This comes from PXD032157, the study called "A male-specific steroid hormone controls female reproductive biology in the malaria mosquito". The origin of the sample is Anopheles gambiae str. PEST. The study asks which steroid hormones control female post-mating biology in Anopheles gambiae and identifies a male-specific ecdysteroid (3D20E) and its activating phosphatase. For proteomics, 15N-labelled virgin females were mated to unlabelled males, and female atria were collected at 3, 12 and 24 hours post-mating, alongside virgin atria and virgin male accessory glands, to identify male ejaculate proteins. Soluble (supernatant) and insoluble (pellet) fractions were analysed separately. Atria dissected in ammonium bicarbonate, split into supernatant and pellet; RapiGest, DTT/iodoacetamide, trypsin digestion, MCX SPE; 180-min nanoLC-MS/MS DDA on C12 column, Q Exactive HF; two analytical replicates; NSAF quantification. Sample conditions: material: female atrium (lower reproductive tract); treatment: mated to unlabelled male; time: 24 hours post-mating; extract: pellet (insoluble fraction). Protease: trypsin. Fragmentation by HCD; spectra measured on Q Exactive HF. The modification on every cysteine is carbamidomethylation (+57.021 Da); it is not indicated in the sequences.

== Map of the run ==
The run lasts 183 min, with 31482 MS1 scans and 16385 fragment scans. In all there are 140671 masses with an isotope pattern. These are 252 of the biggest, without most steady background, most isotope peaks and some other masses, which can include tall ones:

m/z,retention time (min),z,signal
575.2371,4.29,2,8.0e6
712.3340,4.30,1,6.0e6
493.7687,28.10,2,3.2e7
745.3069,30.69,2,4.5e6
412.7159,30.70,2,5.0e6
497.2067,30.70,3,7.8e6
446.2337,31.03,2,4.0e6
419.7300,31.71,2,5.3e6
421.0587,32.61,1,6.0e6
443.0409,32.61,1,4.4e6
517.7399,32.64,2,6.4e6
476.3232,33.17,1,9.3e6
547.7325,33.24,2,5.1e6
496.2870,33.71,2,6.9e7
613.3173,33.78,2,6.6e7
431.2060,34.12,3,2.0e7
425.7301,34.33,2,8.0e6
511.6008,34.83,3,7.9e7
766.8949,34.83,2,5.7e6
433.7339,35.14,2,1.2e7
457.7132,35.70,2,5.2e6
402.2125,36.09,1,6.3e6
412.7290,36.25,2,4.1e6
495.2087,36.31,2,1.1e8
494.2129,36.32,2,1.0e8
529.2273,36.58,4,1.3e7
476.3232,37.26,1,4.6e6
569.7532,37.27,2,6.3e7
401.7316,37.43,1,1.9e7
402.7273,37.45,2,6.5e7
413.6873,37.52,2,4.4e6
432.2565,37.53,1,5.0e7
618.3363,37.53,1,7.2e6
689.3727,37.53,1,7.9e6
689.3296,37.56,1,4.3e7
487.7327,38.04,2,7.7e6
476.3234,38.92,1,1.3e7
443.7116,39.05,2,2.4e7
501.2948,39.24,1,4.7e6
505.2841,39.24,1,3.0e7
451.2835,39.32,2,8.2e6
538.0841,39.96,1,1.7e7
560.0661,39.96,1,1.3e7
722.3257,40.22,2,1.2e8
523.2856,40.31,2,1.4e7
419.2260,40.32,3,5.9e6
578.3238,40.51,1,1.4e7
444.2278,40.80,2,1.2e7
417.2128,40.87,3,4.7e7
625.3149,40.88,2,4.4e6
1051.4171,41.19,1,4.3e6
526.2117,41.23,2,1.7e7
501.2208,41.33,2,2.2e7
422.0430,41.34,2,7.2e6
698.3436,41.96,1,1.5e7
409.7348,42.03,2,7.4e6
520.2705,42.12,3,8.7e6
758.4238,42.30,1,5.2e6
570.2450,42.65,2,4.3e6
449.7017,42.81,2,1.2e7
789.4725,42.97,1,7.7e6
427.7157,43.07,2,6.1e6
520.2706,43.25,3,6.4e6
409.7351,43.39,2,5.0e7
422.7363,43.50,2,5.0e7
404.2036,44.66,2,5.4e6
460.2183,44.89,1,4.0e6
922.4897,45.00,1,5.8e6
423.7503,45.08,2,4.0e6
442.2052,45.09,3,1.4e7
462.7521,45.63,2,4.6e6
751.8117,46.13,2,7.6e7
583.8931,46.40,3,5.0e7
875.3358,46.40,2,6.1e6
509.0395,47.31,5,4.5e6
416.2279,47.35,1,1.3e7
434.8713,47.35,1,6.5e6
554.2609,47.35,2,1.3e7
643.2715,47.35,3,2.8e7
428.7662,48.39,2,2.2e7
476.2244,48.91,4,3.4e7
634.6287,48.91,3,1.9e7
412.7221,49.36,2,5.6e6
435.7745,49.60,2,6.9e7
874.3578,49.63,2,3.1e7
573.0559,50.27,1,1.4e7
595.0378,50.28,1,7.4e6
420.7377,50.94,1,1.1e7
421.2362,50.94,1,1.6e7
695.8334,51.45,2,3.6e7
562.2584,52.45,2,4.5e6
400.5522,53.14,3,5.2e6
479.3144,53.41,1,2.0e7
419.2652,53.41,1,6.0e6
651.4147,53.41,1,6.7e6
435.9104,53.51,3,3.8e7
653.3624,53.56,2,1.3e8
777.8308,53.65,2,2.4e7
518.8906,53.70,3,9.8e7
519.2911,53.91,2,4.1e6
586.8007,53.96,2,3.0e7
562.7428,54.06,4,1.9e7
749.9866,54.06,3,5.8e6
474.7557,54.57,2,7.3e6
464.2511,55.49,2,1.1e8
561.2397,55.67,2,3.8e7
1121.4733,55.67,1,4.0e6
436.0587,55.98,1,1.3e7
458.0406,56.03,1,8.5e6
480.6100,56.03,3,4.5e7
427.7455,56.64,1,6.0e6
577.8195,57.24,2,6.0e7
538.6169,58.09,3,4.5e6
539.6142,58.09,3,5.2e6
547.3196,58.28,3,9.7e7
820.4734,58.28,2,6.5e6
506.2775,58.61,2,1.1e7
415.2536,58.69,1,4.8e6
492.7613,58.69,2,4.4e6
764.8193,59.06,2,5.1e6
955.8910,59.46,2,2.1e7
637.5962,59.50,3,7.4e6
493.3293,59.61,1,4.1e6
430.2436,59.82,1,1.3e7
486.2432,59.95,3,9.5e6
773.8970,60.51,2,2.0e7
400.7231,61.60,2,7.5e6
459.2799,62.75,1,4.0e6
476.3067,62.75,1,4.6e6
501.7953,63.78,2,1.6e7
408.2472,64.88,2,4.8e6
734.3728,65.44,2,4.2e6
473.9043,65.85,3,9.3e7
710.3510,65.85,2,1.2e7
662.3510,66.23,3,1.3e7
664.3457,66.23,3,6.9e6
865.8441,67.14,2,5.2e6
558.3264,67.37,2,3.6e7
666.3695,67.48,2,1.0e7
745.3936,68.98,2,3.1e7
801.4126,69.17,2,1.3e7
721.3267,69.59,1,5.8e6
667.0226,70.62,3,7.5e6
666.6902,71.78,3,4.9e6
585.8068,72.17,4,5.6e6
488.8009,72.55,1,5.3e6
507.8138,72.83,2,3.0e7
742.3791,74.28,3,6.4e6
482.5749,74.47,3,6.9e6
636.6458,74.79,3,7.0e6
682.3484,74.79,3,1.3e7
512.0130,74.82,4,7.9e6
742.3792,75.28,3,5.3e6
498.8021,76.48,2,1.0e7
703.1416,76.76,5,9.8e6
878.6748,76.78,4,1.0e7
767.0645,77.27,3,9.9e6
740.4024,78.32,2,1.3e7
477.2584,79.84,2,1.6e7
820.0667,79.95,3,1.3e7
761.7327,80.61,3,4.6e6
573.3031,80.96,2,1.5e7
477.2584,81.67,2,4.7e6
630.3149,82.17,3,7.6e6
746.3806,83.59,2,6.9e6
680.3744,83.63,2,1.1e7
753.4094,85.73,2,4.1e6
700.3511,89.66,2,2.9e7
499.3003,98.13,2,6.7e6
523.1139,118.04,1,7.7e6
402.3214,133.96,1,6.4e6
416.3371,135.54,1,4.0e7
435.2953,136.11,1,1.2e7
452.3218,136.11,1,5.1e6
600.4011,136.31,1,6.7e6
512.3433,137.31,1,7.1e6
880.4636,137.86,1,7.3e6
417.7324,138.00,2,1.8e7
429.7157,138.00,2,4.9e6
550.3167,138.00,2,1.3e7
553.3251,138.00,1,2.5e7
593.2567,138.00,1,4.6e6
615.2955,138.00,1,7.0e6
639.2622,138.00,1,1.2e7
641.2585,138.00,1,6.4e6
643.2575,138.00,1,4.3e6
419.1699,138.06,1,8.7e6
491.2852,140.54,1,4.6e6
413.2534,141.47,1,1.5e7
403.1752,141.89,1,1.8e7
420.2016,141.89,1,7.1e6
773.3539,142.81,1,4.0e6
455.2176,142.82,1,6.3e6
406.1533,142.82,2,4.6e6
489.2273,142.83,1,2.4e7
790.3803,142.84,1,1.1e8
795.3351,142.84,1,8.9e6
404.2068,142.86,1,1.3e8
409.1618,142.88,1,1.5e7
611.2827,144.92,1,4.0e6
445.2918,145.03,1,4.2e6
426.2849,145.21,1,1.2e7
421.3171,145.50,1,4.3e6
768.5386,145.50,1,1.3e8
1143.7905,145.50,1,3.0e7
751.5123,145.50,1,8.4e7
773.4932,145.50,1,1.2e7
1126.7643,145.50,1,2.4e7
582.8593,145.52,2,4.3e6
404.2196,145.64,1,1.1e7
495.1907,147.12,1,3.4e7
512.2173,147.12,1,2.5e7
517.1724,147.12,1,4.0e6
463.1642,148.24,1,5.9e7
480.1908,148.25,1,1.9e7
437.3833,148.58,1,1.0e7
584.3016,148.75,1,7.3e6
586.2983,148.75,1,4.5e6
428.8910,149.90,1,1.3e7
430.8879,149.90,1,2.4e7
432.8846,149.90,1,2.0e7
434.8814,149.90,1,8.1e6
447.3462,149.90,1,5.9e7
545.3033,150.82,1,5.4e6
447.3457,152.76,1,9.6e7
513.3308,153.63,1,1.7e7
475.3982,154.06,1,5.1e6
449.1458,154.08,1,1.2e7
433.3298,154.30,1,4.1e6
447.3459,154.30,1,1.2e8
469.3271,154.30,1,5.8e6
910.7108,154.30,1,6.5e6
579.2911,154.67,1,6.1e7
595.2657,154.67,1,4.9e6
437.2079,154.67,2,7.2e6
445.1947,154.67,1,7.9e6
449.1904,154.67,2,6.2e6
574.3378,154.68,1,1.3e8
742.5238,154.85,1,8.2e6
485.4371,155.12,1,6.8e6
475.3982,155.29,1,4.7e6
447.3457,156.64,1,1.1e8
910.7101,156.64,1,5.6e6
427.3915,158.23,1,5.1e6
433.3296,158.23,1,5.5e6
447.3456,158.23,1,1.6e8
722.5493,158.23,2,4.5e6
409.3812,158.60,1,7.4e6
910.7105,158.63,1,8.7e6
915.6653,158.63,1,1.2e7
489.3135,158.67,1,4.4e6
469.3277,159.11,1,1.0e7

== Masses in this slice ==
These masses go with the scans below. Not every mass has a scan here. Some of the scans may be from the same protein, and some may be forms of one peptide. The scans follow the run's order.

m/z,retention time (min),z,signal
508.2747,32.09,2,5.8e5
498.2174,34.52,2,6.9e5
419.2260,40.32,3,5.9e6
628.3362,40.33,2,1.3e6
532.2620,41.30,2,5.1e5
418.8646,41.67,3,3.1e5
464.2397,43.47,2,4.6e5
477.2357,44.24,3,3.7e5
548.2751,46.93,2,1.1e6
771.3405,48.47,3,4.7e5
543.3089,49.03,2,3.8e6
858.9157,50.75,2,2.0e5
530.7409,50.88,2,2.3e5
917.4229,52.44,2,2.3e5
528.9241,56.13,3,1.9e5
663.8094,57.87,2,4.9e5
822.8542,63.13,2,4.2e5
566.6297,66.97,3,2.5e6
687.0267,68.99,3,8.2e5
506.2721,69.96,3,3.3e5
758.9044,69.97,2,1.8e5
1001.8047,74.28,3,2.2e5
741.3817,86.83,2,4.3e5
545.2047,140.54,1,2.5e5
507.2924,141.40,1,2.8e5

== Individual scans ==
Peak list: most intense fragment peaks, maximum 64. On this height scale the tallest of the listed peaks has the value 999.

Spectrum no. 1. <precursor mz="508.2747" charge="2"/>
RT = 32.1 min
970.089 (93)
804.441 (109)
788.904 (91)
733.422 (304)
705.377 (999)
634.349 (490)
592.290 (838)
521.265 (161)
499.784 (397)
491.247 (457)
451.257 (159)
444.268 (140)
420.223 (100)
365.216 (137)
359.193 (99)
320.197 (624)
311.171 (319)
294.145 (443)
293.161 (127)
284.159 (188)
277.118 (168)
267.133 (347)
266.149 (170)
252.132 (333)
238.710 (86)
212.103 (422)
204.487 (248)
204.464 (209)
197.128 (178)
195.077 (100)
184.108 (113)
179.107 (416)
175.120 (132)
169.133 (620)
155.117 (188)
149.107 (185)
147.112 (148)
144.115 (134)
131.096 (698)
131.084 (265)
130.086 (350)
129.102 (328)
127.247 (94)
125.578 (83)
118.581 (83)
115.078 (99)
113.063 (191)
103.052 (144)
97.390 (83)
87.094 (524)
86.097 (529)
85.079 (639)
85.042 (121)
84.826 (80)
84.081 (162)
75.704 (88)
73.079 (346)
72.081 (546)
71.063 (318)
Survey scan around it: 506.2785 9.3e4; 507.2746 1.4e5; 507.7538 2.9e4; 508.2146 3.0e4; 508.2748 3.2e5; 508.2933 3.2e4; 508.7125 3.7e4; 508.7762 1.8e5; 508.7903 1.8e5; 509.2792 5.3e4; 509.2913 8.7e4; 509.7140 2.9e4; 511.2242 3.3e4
Fragment annotation:
  147.112 y1 +K
  491.247 y4 +DQT
  592.290 y5 +T
  705.377 y6 +I
  804.441 y7 +V
  451.257 y8^2+ +P
  212.103 b2 +NP
  311.171 b3 +V
  129.102 y1-H2O
  130.086 y1-NH3
  359.193 y3-NH3
  195.077 b2-NH3
  293.161 b3-H2O
  294.145 b3-NH3
  184.108 a2
  72.081 imm. V
  84.081 imm. K-NH3
  86.097 imm. L/I
Shortlist: {"NPVITDQTK": "99%"}
Protein: Uncharacterized protein (A0A1S4H1N8)

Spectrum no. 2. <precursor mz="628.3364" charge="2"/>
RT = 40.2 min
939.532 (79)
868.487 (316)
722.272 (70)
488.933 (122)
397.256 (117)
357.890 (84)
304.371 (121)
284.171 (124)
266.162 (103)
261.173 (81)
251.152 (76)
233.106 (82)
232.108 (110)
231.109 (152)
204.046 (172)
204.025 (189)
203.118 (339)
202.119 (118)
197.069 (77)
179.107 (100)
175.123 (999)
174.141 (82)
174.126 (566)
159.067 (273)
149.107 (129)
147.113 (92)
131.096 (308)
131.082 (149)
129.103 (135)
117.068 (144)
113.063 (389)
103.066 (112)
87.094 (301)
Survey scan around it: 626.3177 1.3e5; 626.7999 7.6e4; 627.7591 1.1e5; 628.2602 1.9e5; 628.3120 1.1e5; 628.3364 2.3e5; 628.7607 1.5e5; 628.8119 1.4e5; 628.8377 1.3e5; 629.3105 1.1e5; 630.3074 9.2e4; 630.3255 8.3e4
Fragment annotation:
  147.113 y1 +K
  284.171 y2 +H
  397.256 y3 +L
  868.487 y8
  939.532 y9 +A
  129.103 y1-H2O
  266.162 y2-H2O
  131.082 a2
Shortlist: {"GTGTAGDSLVLHK": "90%"}
Protein: AGAP007041-PA (1270061, Q7QIS4)

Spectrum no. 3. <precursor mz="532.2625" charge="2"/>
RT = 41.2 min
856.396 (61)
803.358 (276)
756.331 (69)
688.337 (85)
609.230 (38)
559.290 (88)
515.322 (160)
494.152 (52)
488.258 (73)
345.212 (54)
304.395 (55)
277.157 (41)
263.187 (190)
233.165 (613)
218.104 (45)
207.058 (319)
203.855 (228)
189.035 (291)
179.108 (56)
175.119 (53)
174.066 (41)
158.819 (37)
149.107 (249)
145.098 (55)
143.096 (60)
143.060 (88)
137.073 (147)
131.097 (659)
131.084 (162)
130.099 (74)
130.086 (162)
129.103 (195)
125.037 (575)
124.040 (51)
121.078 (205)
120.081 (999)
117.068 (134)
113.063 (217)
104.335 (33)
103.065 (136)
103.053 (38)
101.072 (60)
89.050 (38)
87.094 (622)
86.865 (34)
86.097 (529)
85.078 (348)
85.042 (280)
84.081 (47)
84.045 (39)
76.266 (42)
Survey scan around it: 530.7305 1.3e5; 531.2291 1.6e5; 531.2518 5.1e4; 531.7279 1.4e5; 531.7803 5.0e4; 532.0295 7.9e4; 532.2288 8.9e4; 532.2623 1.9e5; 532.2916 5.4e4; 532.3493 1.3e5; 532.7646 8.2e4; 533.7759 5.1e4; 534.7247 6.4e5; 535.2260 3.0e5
Fragment annotation:
  175.119 y1 +R
  488.258 y4 +QAN
  559.290 y5 +A
  688.337 y6 +E
  803.358 y7 +D
  233.165 a2
  84.045 imm. E-H2O
  86.097 imm. L/I
  101.072 imm. Q
  120.081 imm. F
Shortlist: {"FLDEAQANR": "98%"}
Protein: arginine kinase (1281083, Q7PYN5)

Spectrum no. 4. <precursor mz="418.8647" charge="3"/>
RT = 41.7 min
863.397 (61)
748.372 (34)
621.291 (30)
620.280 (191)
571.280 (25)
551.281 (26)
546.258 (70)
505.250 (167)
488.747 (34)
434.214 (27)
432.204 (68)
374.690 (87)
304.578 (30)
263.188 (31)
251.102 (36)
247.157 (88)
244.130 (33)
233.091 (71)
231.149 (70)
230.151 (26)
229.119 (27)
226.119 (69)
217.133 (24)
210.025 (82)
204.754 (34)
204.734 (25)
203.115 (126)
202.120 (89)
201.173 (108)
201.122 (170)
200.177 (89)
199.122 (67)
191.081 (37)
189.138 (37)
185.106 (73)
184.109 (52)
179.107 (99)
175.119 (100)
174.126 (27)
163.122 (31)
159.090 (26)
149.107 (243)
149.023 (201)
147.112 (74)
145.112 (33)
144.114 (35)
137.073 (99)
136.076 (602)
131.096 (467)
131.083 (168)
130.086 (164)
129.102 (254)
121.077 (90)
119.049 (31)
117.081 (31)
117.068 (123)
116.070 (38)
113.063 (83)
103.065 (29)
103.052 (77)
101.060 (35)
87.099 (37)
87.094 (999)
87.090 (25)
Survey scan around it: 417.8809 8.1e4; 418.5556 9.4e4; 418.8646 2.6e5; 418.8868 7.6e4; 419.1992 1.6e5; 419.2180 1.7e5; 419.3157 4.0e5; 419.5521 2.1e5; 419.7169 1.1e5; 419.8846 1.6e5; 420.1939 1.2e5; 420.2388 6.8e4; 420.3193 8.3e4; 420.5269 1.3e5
Fragment annotation:
  175.119 y1 +R
  434.214 y3 +CV
  505.250 y4 +A
  620.280 y5 +D
  748.372 y6 +K
  374.690 y6^2+
  863.397 y7 +D
  432.204 y7^2+
  488.747 y8^2+ +L
  546.258 y9^2+ +D
  251.102 a2
  136.076 imm. Y
Shortlist: {"YDLDKDACVR": "99%"}
Protein: AGAP009833-PA (VDAC, Q8T4K0)

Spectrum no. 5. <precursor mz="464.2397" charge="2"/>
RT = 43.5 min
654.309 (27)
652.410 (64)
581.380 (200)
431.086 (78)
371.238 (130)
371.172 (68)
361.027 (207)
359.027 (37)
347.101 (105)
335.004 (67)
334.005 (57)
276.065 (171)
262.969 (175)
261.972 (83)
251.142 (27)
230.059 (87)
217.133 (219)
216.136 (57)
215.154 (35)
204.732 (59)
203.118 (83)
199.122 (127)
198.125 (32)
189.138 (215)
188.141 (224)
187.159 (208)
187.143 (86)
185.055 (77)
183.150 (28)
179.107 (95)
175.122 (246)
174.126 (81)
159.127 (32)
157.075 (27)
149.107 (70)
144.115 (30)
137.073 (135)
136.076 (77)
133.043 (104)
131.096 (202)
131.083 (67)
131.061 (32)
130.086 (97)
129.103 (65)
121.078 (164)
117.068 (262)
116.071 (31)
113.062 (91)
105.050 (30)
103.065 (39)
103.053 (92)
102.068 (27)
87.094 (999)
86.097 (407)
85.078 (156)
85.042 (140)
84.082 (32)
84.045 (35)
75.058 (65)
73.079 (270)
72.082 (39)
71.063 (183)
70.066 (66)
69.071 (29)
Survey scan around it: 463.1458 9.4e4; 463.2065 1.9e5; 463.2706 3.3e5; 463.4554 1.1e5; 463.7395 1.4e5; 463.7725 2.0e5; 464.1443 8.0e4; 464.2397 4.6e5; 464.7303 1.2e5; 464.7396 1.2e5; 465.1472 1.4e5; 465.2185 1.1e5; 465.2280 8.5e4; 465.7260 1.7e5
Fragment annotation:
  175.122 y1 +R
  371.238 y3 +PV
  581.380 y5 +PL
  652.410 y6 +A
  276.065 b2 +CD
  347.101 b3 +A
  133.043 a1
  70.066 imm. P
  72.082 imm. V
  86.097 imm. L/I
Shortlist: {"CDAPLPVR": "85%"}
Protein: AGAP003340-PA (5667483, A7UTC3)

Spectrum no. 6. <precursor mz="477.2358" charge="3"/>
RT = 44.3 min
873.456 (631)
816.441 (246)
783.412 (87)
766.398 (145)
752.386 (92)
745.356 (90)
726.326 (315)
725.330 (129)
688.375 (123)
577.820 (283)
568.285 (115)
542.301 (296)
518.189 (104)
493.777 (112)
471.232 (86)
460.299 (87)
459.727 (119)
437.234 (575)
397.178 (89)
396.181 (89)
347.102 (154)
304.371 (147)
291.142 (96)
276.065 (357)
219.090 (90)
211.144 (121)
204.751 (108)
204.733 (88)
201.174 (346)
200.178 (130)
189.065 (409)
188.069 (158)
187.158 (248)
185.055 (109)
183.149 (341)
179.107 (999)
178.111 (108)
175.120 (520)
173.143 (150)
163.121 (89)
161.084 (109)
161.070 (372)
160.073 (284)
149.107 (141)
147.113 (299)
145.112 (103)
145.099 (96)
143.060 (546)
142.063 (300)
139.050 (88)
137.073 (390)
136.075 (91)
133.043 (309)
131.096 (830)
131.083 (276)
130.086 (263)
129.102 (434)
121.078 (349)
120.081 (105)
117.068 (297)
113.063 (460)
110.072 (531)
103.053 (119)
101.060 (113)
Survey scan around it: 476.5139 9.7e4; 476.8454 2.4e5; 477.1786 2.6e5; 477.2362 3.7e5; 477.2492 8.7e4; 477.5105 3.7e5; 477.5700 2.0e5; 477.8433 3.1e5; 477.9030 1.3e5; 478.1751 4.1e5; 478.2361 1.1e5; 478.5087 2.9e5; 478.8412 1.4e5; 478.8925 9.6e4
Against scan 5, this peptide measures about 502.22 Da heavier. The peaks in common include that scan's b2 and b3. Moved by the same mass: scan 5's y3 to 873.456 (y7 here).
Fragment annotation:
  147.113 y1 +K
  873.456 y7
  437.234 y7^2+
  493.777 y8^2+ +L
  542.301 y9^2+ +P
  577.820 y10^2+ +A
  276.065 b2 +CD
  347.102 b3 +A
  129.102 y1-H2O
  130.086 y1-NH3
  133.043 a1
  471.232 precursor-H2O^3+
Shortlist: {"CDAPLPVRDCVK": "90%"}
Protein: AGAP003340-PA (5667483, A7UTC3)

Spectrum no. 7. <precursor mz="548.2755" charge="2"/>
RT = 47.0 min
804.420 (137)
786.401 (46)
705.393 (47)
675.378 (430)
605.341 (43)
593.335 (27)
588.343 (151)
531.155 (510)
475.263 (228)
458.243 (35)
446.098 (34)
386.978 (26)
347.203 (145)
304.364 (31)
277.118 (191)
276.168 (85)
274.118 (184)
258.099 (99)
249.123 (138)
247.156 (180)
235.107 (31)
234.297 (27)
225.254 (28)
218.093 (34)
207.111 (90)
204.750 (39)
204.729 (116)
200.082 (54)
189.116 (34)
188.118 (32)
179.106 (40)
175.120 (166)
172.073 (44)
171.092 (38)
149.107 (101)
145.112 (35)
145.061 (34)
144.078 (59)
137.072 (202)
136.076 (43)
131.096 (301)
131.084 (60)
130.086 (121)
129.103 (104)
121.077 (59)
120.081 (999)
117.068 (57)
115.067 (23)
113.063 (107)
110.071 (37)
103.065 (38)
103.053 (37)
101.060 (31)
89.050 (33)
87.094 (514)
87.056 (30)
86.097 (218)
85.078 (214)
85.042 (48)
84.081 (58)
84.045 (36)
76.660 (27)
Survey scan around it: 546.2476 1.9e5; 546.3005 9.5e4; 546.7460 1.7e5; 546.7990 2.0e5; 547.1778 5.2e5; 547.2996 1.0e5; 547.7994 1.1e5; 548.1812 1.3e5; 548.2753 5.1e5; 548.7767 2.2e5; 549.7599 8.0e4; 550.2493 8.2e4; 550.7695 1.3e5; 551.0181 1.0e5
Fragment annotation:
  175.120 y1 +R
  276.168 y2 +T
  347.203 y3 +A
  475.263 y4 +Q
  588.343 y5 +L
  675.378 y6 +S
  804.420 y7 +E
  145.061 b2 +GS
  458.243 y4-NH3
  786.401 y7-H2O
  274.118 b3-H2O
  117.068 a2
  207.111 int SF-CO
  235.107 int SF
  249.123 int FE-CO
  277.118 int FE
  84.045 imm. E-H2O
  86.097 imm. L/I
  120.081 imm. F
Shortlist: {"GSFESLQATR": "99%"}
Protein: AGAP007041-PA (1270061, Q7QIS4)

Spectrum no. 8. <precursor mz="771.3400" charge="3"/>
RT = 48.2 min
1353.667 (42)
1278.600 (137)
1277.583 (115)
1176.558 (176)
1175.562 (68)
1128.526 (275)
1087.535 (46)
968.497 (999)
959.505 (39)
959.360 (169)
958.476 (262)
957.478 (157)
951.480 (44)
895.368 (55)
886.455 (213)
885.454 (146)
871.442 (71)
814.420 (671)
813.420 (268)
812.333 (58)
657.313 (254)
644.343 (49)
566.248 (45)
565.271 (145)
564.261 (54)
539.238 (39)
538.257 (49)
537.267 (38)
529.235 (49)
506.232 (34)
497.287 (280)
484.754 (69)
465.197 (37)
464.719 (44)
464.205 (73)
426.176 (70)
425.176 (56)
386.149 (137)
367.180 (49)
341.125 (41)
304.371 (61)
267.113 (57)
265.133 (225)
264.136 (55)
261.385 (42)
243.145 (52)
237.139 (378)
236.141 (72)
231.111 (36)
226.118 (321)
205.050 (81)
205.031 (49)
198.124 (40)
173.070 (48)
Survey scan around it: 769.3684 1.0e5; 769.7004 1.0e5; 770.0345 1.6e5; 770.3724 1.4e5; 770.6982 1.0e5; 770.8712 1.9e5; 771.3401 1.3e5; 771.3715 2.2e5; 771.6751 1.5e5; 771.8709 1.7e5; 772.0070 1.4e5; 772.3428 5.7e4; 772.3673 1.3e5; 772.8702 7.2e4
Fragment annotation:
  497.287 y4
  657.313 y5 +C
  871.442 y7 +TI
  968.497 y8 +P
  484.754 y8^2+
  1128.526 y9 +C
  425.176 b4
  538.257 b5 +L
  812.333 b7 +NC
  959.360 b8 +M[Oxidation]
  951.480 y8-NH3
  895.368 b8-CH4SO
  386.149 int PQC
Shortlist: {"TAHDLNCM[Oxidation]PQCPTICPPQR": "99%"}
Protein: Ultrahigh sulfur keratin-associated protein (A0A903XL31)

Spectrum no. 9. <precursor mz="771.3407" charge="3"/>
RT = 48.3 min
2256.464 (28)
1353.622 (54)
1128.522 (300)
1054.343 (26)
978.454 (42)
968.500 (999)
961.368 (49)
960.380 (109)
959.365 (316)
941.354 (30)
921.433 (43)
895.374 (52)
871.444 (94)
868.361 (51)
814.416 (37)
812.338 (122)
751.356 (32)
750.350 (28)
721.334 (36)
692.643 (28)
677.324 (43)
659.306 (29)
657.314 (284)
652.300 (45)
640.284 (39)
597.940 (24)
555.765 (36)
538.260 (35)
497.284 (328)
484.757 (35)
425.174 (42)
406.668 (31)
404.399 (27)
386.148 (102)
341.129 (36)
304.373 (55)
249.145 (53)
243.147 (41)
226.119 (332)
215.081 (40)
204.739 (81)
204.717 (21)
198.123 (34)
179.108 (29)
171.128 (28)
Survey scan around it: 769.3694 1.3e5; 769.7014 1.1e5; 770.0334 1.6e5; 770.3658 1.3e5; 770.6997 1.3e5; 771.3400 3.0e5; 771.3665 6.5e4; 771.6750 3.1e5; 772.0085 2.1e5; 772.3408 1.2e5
Same precursor as scan 8 and at about the same time. Recurring here: that scan's b7, b8, y4, y5, y7, y8, y8^2+ and y9.
Fragment annotation:
  497.284 y4
  249.145 y4^2+
  657.314 y5 +C
  871.444 y7 +TI
  968.500 y8 +P
  484.757 y8^2+
  1128.522 y9 +C
  1353.622 y11 +PQ
  677.324 y11^2+
  425.174 b4
  538.260 b5 +L
  652.300 b6 +N
  812.338 b7 +C
  406.668 b7^2+
  959.365 b8 +M[Oxidation]
  640.284 y5-NH3
  555.765 y9-H2O^2+
  895.374 b8-CH4SO
  941.354 b8-H2O
  198.123 int PQ-CO
  226.119 int PQ
  386.148 int PQC
Shortlist: {"TAHDLNCM[Oxidation]PQCPTICPPQR": "99%"}
Protein: Ultrahigh sulfur keratin-associated protein (A0A903XL31)

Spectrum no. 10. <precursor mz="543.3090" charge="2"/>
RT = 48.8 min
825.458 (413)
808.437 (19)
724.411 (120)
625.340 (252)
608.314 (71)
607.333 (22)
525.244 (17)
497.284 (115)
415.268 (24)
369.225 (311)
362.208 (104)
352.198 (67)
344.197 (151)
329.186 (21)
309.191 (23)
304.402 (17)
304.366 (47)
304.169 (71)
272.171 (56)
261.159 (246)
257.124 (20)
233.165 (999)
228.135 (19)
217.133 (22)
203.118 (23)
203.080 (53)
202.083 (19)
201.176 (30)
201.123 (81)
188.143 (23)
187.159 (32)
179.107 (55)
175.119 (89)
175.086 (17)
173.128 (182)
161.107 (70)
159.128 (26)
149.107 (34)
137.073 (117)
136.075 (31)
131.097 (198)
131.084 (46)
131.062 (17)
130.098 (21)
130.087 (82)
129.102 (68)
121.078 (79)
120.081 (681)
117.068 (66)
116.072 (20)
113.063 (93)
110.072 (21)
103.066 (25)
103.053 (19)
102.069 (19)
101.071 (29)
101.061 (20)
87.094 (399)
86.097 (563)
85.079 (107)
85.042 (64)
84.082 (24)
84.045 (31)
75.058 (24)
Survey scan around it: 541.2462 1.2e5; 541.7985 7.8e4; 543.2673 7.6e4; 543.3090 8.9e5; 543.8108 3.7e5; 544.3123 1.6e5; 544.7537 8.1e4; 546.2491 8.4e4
Fragment annotation:
  175.119 y1 +R
  272.171 y2 +P
  369.225 y3 +P
  497.284 y4 +Q
  625.340 y5 +Q
  724.411 y6 +V
  825.458 y7 +T
  261.159 b2 +FI
  362.208 b3 +T
  352.198 y3-NH3
  608.314 y5-NH3
  808.437 y7-NH3
  344.197 b3-H2O
  233.165 a2
  173.128 int TV-CO
  201.123 int TV
  228.135 int VQ
  257.124 int QQ
  84.045 imm. Q-NH3
  86.097 imm. L/I
  101.071 imm. Q
  120.081 imm. F
Shortlist: {"FITVQQPPR": "99%"}
Protein: Ultrahigh sulfur keratin-associated protein (A0A903XL31)

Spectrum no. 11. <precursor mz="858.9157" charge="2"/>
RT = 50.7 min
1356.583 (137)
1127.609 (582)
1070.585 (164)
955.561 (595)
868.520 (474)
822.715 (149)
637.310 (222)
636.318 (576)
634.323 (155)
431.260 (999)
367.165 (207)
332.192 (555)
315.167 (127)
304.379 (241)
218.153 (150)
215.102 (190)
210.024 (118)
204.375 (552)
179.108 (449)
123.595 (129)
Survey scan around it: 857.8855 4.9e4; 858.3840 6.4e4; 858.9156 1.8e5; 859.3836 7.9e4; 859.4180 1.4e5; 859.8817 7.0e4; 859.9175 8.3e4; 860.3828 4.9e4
Fragment annotation:
  218.153 y2 +AK
  332.192 y3 +N
  431.260 y4 +V
  868.520 y9
  955.561 y10 +S
  1070.585 y11 +D
  1127.609 y12 +G
  215.102 b2 +VD
  315.167 y3-NH3
Shortlist: {"VDSCQGDSGGPLIVNAK": "99%"}
Protein: trypsin (3291691, Q5TQD6)

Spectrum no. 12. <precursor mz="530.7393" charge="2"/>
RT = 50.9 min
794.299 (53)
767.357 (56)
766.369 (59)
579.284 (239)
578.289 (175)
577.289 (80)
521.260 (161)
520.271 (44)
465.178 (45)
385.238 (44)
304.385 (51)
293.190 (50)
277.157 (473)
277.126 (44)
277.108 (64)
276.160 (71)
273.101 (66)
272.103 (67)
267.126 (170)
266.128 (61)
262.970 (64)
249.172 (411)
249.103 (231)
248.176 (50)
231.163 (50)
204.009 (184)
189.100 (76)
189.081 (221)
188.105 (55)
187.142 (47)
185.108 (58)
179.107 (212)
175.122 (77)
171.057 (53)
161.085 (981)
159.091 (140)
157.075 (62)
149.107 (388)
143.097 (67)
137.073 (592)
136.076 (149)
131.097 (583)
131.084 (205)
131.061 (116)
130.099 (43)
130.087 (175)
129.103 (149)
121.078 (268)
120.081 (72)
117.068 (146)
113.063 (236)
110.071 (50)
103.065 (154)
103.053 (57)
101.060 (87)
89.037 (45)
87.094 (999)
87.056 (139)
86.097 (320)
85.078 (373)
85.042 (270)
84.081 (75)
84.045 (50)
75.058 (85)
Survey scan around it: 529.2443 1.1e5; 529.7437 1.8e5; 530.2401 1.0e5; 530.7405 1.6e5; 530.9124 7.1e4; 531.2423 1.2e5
Fragment annotation: none
Shortlist: no confident match

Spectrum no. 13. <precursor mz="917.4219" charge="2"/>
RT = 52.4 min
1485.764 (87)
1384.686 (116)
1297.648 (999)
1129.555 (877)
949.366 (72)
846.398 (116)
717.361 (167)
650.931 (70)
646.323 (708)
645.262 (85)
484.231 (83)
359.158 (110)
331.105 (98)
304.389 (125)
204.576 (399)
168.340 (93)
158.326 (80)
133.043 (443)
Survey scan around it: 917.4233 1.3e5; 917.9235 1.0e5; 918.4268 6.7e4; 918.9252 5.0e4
Fragment annotation:
  646.323 y5
  717.361 y6 +A
  846.398 y7 +E
  1129.555 y10 +PSV
  1297.648 y12 +PA
  1384.686 y13 +S
  331.105 b3-H2O
  133.043 imm. C(cam)
Shortlist: {"TSCTSPAPSVEAPECIK": "90%"}
Protein: AGAP003340-PA (5667483, A7UTC3)

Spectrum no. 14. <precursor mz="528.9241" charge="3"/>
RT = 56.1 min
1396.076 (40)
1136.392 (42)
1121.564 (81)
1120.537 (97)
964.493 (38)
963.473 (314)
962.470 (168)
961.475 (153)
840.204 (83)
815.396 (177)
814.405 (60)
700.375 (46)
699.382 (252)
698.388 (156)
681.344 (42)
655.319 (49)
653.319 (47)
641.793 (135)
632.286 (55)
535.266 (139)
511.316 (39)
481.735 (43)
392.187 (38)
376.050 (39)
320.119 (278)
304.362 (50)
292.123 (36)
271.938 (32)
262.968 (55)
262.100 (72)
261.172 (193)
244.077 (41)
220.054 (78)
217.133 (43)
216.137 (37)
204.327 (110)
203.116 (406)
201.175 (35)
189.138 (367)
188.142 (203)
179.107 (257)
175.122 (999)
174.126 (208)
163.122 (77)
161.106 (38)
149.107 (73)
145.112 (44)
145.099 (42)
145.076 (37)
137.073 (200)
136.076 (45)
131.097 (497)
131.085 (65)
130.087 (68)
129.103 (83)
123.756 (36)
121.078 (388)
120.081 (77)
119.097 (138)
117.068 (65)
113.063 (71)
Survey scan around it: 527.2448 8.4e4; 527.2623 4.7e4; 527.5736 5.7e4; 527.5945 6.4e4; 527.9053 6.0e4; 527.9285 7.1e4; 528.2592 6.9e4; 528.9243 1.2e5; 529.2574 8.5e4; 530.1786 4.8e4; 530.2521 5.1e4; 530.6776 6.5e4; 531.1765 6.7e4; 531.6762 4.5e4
Fragment annotation: none
Shortlist: no peptide assigned

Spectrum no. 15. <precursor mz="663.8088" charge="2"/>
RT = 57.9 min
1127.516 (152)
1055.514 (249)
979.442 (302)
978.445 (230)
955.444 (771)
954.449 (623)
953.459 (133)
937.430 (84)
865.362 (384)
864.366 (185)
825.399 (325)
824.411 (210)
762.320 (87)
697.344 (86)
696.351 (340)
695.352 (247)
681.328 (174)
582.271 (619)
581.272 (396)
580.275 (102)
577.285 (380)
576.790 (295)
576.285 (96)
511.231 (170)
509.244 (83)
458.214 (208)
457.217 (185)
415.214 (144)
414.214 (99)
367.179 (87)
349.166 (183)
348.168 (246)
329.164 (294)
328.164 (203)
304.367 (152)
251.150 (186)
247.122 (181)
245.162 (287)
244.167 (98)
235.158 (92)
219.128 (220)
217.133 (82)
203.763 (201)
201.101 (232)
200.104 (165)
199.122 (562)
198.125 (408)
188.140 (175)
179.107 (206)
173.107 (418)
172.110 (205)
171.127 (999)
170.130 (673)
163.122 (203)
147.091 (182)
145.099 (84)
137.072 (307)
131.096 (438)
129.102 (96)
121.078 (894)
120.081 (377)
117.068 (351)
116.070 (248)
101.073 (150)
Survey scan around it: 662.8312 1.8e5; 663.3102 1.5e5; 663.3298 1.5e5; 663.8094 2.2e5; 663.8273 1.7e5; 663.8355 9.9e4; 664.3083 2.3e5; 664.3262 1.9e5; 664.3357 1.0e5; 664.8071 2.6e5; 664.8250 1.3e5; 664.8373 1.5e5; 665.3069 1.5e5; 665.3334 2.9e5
Fragment annotation:
  696.351 y5
  825.399 y6 +E
  954.449 y7 +E
  1055.514 y8 +T
  865.362 b8
  511.231 b9^2+ +R
  937.430 y7-NH3
Shortlist: {"AAETEEAYRMR": "65%"}
Protein: AGAP002838-PA (1273123, Q7QCW8), if the peptide is right

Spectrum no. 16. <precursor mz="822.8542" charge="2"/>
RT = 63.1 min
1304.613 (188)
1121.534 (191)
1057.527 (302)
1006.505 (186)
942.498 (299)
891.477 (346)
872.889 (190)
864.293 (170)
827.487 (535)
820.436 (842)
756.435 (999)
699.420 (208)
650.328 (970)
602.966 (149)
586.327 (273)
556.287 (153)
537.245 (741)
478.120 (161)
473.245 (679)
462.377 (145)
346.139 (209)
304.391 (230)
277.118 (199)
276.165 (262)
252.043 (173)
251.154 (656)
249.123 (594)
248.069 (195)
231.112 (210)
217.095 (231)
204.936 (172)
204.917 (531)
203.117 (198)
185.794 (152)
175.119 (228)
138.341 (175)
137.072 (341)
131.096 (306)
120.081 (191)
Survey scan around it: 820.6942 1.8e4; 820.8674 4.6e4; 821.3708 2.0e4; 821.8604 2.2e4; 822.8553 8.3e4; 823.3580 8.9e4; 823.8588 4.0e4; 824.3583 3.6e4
Fragment annotation:
  175.119 y1 +R
  276.165 y2 +T
  537.245 y4 +NM[Oxidation]
  650.328 y5 +L
  820.436 y7 +GL
  891.477 y8 +A
  1006.505 y9 +D
  1121.534 y10 +D
  277.118 b2 +EF
  473.245 y4-CH4SO
  586.327 y5-CH4SO
  699.420 y6-CH4SO
  756.435 y7-CH4SO
  942.498 y9-CH4SO
  1057.527 y10-CH4SO
  346.139 b3-H2O
  864.293 b8-H2O
  249.123 a2
  120.081 imm. F
Shortlist: {"EFSCDDAGLLNM[Oxidation]TR": "99%"}
Protein: AGAP003340-PA (5667483, A7UTC3)

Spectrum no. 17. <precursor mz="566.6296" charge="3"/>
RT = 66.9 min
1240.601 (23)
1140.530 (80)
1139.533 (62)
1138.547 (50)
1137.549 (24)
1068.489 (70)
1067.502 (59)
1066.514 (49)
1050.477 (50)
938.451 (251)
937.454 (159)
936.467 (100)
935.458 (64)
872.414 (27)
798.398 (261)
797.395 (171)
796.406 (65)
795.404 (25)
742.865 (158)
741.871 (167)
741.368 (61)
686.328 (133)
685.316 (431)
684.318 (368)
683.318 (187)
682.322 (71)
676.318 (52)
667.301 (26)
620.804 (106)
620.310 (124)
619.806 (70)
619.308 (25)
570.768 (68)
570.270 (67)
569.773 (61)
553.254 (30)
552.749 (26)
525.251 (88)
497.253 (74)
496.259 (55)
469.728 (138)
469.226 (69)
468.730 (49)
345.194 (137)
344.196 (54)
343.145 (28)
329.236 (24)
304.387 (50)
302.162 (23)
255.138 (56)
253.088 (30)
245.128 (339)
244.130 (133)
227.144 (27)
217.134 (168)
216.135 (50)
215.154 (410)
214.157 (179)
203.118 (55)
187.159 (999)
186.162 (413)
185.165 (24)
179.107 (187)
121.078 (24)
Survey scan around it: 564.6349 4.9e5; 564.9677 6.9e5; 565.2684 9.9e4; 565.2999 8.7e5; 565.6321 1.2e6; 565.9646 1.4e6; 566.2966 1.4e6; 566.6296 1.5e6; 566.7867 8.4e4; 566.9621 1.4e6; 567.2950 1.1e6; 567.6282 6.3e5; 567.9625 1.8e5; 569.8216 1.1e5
Fragment annotation: none
Shortlist: unassigned

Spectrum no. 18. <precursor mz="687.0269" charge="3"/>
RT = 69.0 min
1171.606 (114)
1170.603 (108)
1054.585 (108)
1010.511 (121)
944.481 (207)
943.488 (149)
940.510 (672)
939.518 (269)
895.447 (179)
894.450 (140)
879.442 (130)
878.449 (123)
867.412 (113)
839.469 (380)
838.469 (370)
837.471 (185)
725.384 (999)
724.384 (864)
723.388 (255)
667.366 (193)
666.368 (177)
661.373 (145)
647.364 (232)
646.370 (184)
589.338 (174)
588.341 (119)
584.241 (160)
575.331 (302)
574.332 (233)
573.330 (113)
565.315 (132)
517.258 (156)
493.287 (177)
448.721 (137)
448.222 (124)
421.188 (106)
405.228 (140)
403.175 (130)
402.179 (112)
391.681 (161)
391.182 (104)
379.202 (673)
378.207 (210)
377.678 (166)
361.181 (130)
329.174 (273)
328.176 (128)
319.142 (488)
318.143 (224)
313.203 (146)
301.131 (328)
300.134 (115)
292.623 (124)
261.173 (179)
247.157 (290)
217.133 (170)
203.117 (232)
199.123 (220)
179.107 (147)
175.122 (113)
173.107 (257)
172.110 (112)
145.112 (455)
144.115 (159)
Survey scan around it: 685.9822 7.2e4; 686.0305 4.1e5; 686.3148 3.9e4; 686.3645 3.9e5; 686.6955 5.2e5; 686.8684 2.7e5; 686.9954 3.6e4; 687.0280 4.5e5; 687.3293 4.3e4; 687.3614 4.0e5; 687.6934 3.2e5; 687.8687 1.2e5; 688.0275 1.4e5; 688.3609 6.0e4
Fragment annotation: none
Shortlist: unidentified

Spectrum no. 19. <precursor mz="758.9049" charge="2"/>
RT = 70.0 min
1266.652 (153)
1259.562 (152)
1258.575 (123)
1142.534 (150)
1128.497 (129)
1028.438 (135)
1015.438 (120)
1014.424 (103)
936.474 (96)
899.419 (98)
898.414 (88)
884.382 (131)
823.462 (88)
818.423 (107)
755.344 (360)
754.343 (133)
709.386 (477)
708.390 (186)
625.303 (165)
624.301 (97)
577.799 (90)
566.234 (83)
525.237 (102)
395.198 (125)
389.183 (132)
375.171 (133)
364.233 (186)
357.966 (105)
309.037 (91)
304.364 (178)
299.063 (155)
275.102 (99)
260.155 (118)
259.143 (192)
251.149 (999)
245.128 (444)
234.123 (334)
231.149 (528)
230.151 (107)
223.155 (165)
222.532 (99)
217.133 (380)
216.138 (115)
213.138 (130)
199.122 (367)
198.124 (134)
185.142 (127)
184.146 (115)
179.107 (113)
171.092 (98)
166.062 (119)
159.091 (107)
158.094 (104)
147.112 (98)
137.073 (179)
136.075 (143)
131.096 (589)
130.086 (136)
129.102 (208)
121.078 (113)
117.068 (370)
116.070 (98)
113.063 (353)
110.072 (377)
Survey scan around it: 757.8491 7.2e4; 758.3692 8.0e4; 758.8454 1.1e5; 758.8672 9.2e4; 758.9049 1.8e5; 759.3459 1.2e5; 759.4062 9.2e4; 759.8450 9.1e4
Fragment annotation:
  147.112 y1 +K
  1266.652 y11
  251.149 b2 +LH
  364.233 b3 +I
  936.474 b8
  129.102 y1-H2O
  130.086 y1-NH3
  223.155 a2
  110.072 imm. H
  136.075 imm. Y
Shortlist: {"LHIDQSLEYLASK": "90%"}
Protein: AGAP007041-PA (1270061, Q7QIS4)

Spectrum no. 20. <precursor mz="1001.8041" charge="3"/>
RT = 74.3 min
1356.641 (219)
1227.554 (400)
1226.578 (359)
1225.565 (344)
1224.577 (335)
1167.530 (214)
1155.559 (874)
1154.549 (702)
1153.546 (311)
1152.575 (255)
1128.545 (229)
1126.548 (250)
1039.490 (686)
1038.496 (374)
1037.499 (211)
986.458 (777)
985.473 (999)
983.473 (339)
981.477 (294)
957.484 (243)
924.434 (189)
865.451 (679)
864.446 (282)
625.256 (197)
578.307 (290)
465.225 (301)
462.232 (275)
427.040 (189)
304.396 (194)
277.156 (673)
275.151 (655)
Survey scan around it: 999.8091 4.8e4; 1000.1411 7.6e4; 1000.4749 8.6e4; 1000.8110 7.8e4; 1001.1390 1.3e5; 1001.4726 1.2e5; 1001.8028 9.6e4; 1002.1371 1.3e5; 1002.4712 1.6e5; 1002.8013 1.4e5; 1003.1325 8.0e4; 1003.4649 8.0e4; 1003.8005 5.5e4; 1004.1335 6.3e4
Fragment annotation:
  1038.496 y8
  1167.530 y9 +E
  1224.577 y10 +G
  983.473 b19^2+
  924.434 y17-H2O^2+
Shortlist: {"HSMKGSNPIWIGSGTPEGEWAKDEFDK": "35%"}

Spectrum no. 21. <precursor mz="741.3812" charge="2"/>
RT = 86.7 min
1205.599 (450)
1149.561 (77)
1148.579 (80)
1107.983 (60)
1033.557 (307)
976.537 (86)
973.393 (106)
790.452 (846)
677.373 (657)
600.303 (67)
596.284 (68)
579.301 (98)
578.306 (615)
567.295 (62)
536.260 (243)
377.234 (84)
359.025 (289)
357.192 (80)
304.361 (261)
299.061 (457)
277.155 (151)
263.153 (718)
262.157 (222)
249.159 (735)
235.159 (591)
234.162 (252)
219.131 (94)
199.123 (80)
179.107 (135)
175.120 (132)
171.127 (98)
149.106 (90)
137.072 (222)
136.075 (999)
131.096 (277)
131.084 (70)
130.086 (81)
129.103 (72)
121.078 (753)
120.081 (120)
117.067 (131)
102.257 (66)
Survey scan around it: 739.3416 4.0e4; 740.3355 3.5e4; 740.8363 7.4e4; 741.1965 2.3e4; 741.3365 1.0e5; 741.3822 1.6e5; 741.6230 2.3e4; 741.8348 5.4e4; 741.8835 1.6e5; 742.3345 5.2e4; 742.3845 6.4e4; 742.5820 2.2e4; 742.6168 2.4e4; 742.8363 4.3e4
Fragment annotation:
  175.120 y1 +R
  578.306 y4 +FQQ
  677.373 y5 +V
  790.452 y6 +L
  976.537 y7 +W
  1033.557 y8 +G
  1148.579 y9 +D
  1205.599 y10 +G
  277.155 b2 +LY
  249.159 a2
  357.192 int GWL
  120.081 imm. F
  136.075 imm. Y
Shortlist: {"LYGDGWLVFQQR": "99%"}
Protein: AGAP007041-PA (1270061, Q7QIS4)

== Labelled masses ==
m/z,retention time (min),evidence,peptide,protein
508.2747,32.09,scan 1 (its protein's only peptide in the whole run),NPVITDQTK,Uncharacterized protein (A0A1S4H1N8) (rests on one peptide)
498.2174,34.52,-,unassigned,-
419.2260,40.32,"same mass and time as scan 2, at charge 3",GTGTAGDSLVLHK,AGAP007041-PA (Q7QIS4)
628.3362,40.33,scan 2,GTGTAGDSLVLHK,AGAP007041-PA (Q7QIS4)
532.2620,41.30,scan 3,FLDEAQANR,arginine kinase (Q7PYN5)
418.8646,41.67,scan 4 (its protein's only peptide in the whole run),YDLDKDACVR,VDAC (rests on one peptide)
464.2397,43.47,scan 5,CDAPLPVR,AGAP003340-PA (A7UTC3)
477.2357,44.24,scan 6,CDAPLPVRDCVK,AGAP003340-PA (A7UTC3)
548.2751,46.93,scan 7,GSFESLQATR,AGAP007041-PA (Q7QIS4)
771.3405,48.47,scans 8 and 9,TAHDLNCM[Oxidation]PQCPTICPPQR,Ultrahigh sulfur keratin-associated protein (A0A903XL31)
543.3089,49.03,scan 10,FITVQQPPR,Ultrahigh sulfur keratin-associated protein (A0A903XL31)
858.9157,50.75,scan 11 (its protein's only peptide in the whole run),VDSCQGDSGGPLIVNAK,trypsin (Q5TQD6) (rests on one peptide)
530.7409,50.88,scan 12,unassigned,-
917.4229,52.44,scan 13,TSCTSPAPSVEAPECIK,AGAP003340-PA (A7UTC3)
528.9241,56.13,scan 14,unassigned,-
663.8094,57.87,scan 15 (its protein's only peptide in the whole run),AAETEEAYRMR (uncertain),"AGAP002838-PA (Q7QCW8), if the peptide is right (rests on one peptide)"
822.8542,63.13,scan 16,EFSCDDAGLLNM[Oxidation]TR,AGAP003340-PA (A7UTC3)
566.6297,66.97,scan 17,unassigned,-
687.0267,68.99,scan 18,unassigned,-
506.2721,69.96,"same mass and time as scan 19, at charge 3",LHIDQSLEYLASK,AGAP007041-PA (Q7QIS4)
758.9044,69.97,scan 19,LHIDQSLEYLASK,AGAP007041-PA (Q7QIS4)
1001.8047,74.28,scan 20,HSMKGSNPIWIGSGTPEGEWAKDEFDK (only a guess),-
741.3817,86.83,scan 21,LYGDGWLVFQQR,AGAP007041-PA (Q7QIS4)
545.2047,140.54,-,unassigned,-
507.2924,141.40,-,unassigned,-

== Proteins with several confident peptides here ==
- Scans 2, 7, 19 and 21: 4 peptides of AGAP007041-PA (1270061, Q7QIS4). These scans cover residues 59-71, 184-195, 275-287 and 341-350 of its 370 residues.
- Scans 5, 6, 13 and 16: 4 peptides of AGAP003340-PA (5667483, A7UTC3). These scans cover residues 79-92, 102-118 and 141-152 of its 185 residues.
- Scans 8, 9 and 10: 2 peptides of Ultrahigh sulfur keratin-associated protein (A0A903XL31). These scans cover residues 87-105 and 110-118 of its 247 residues.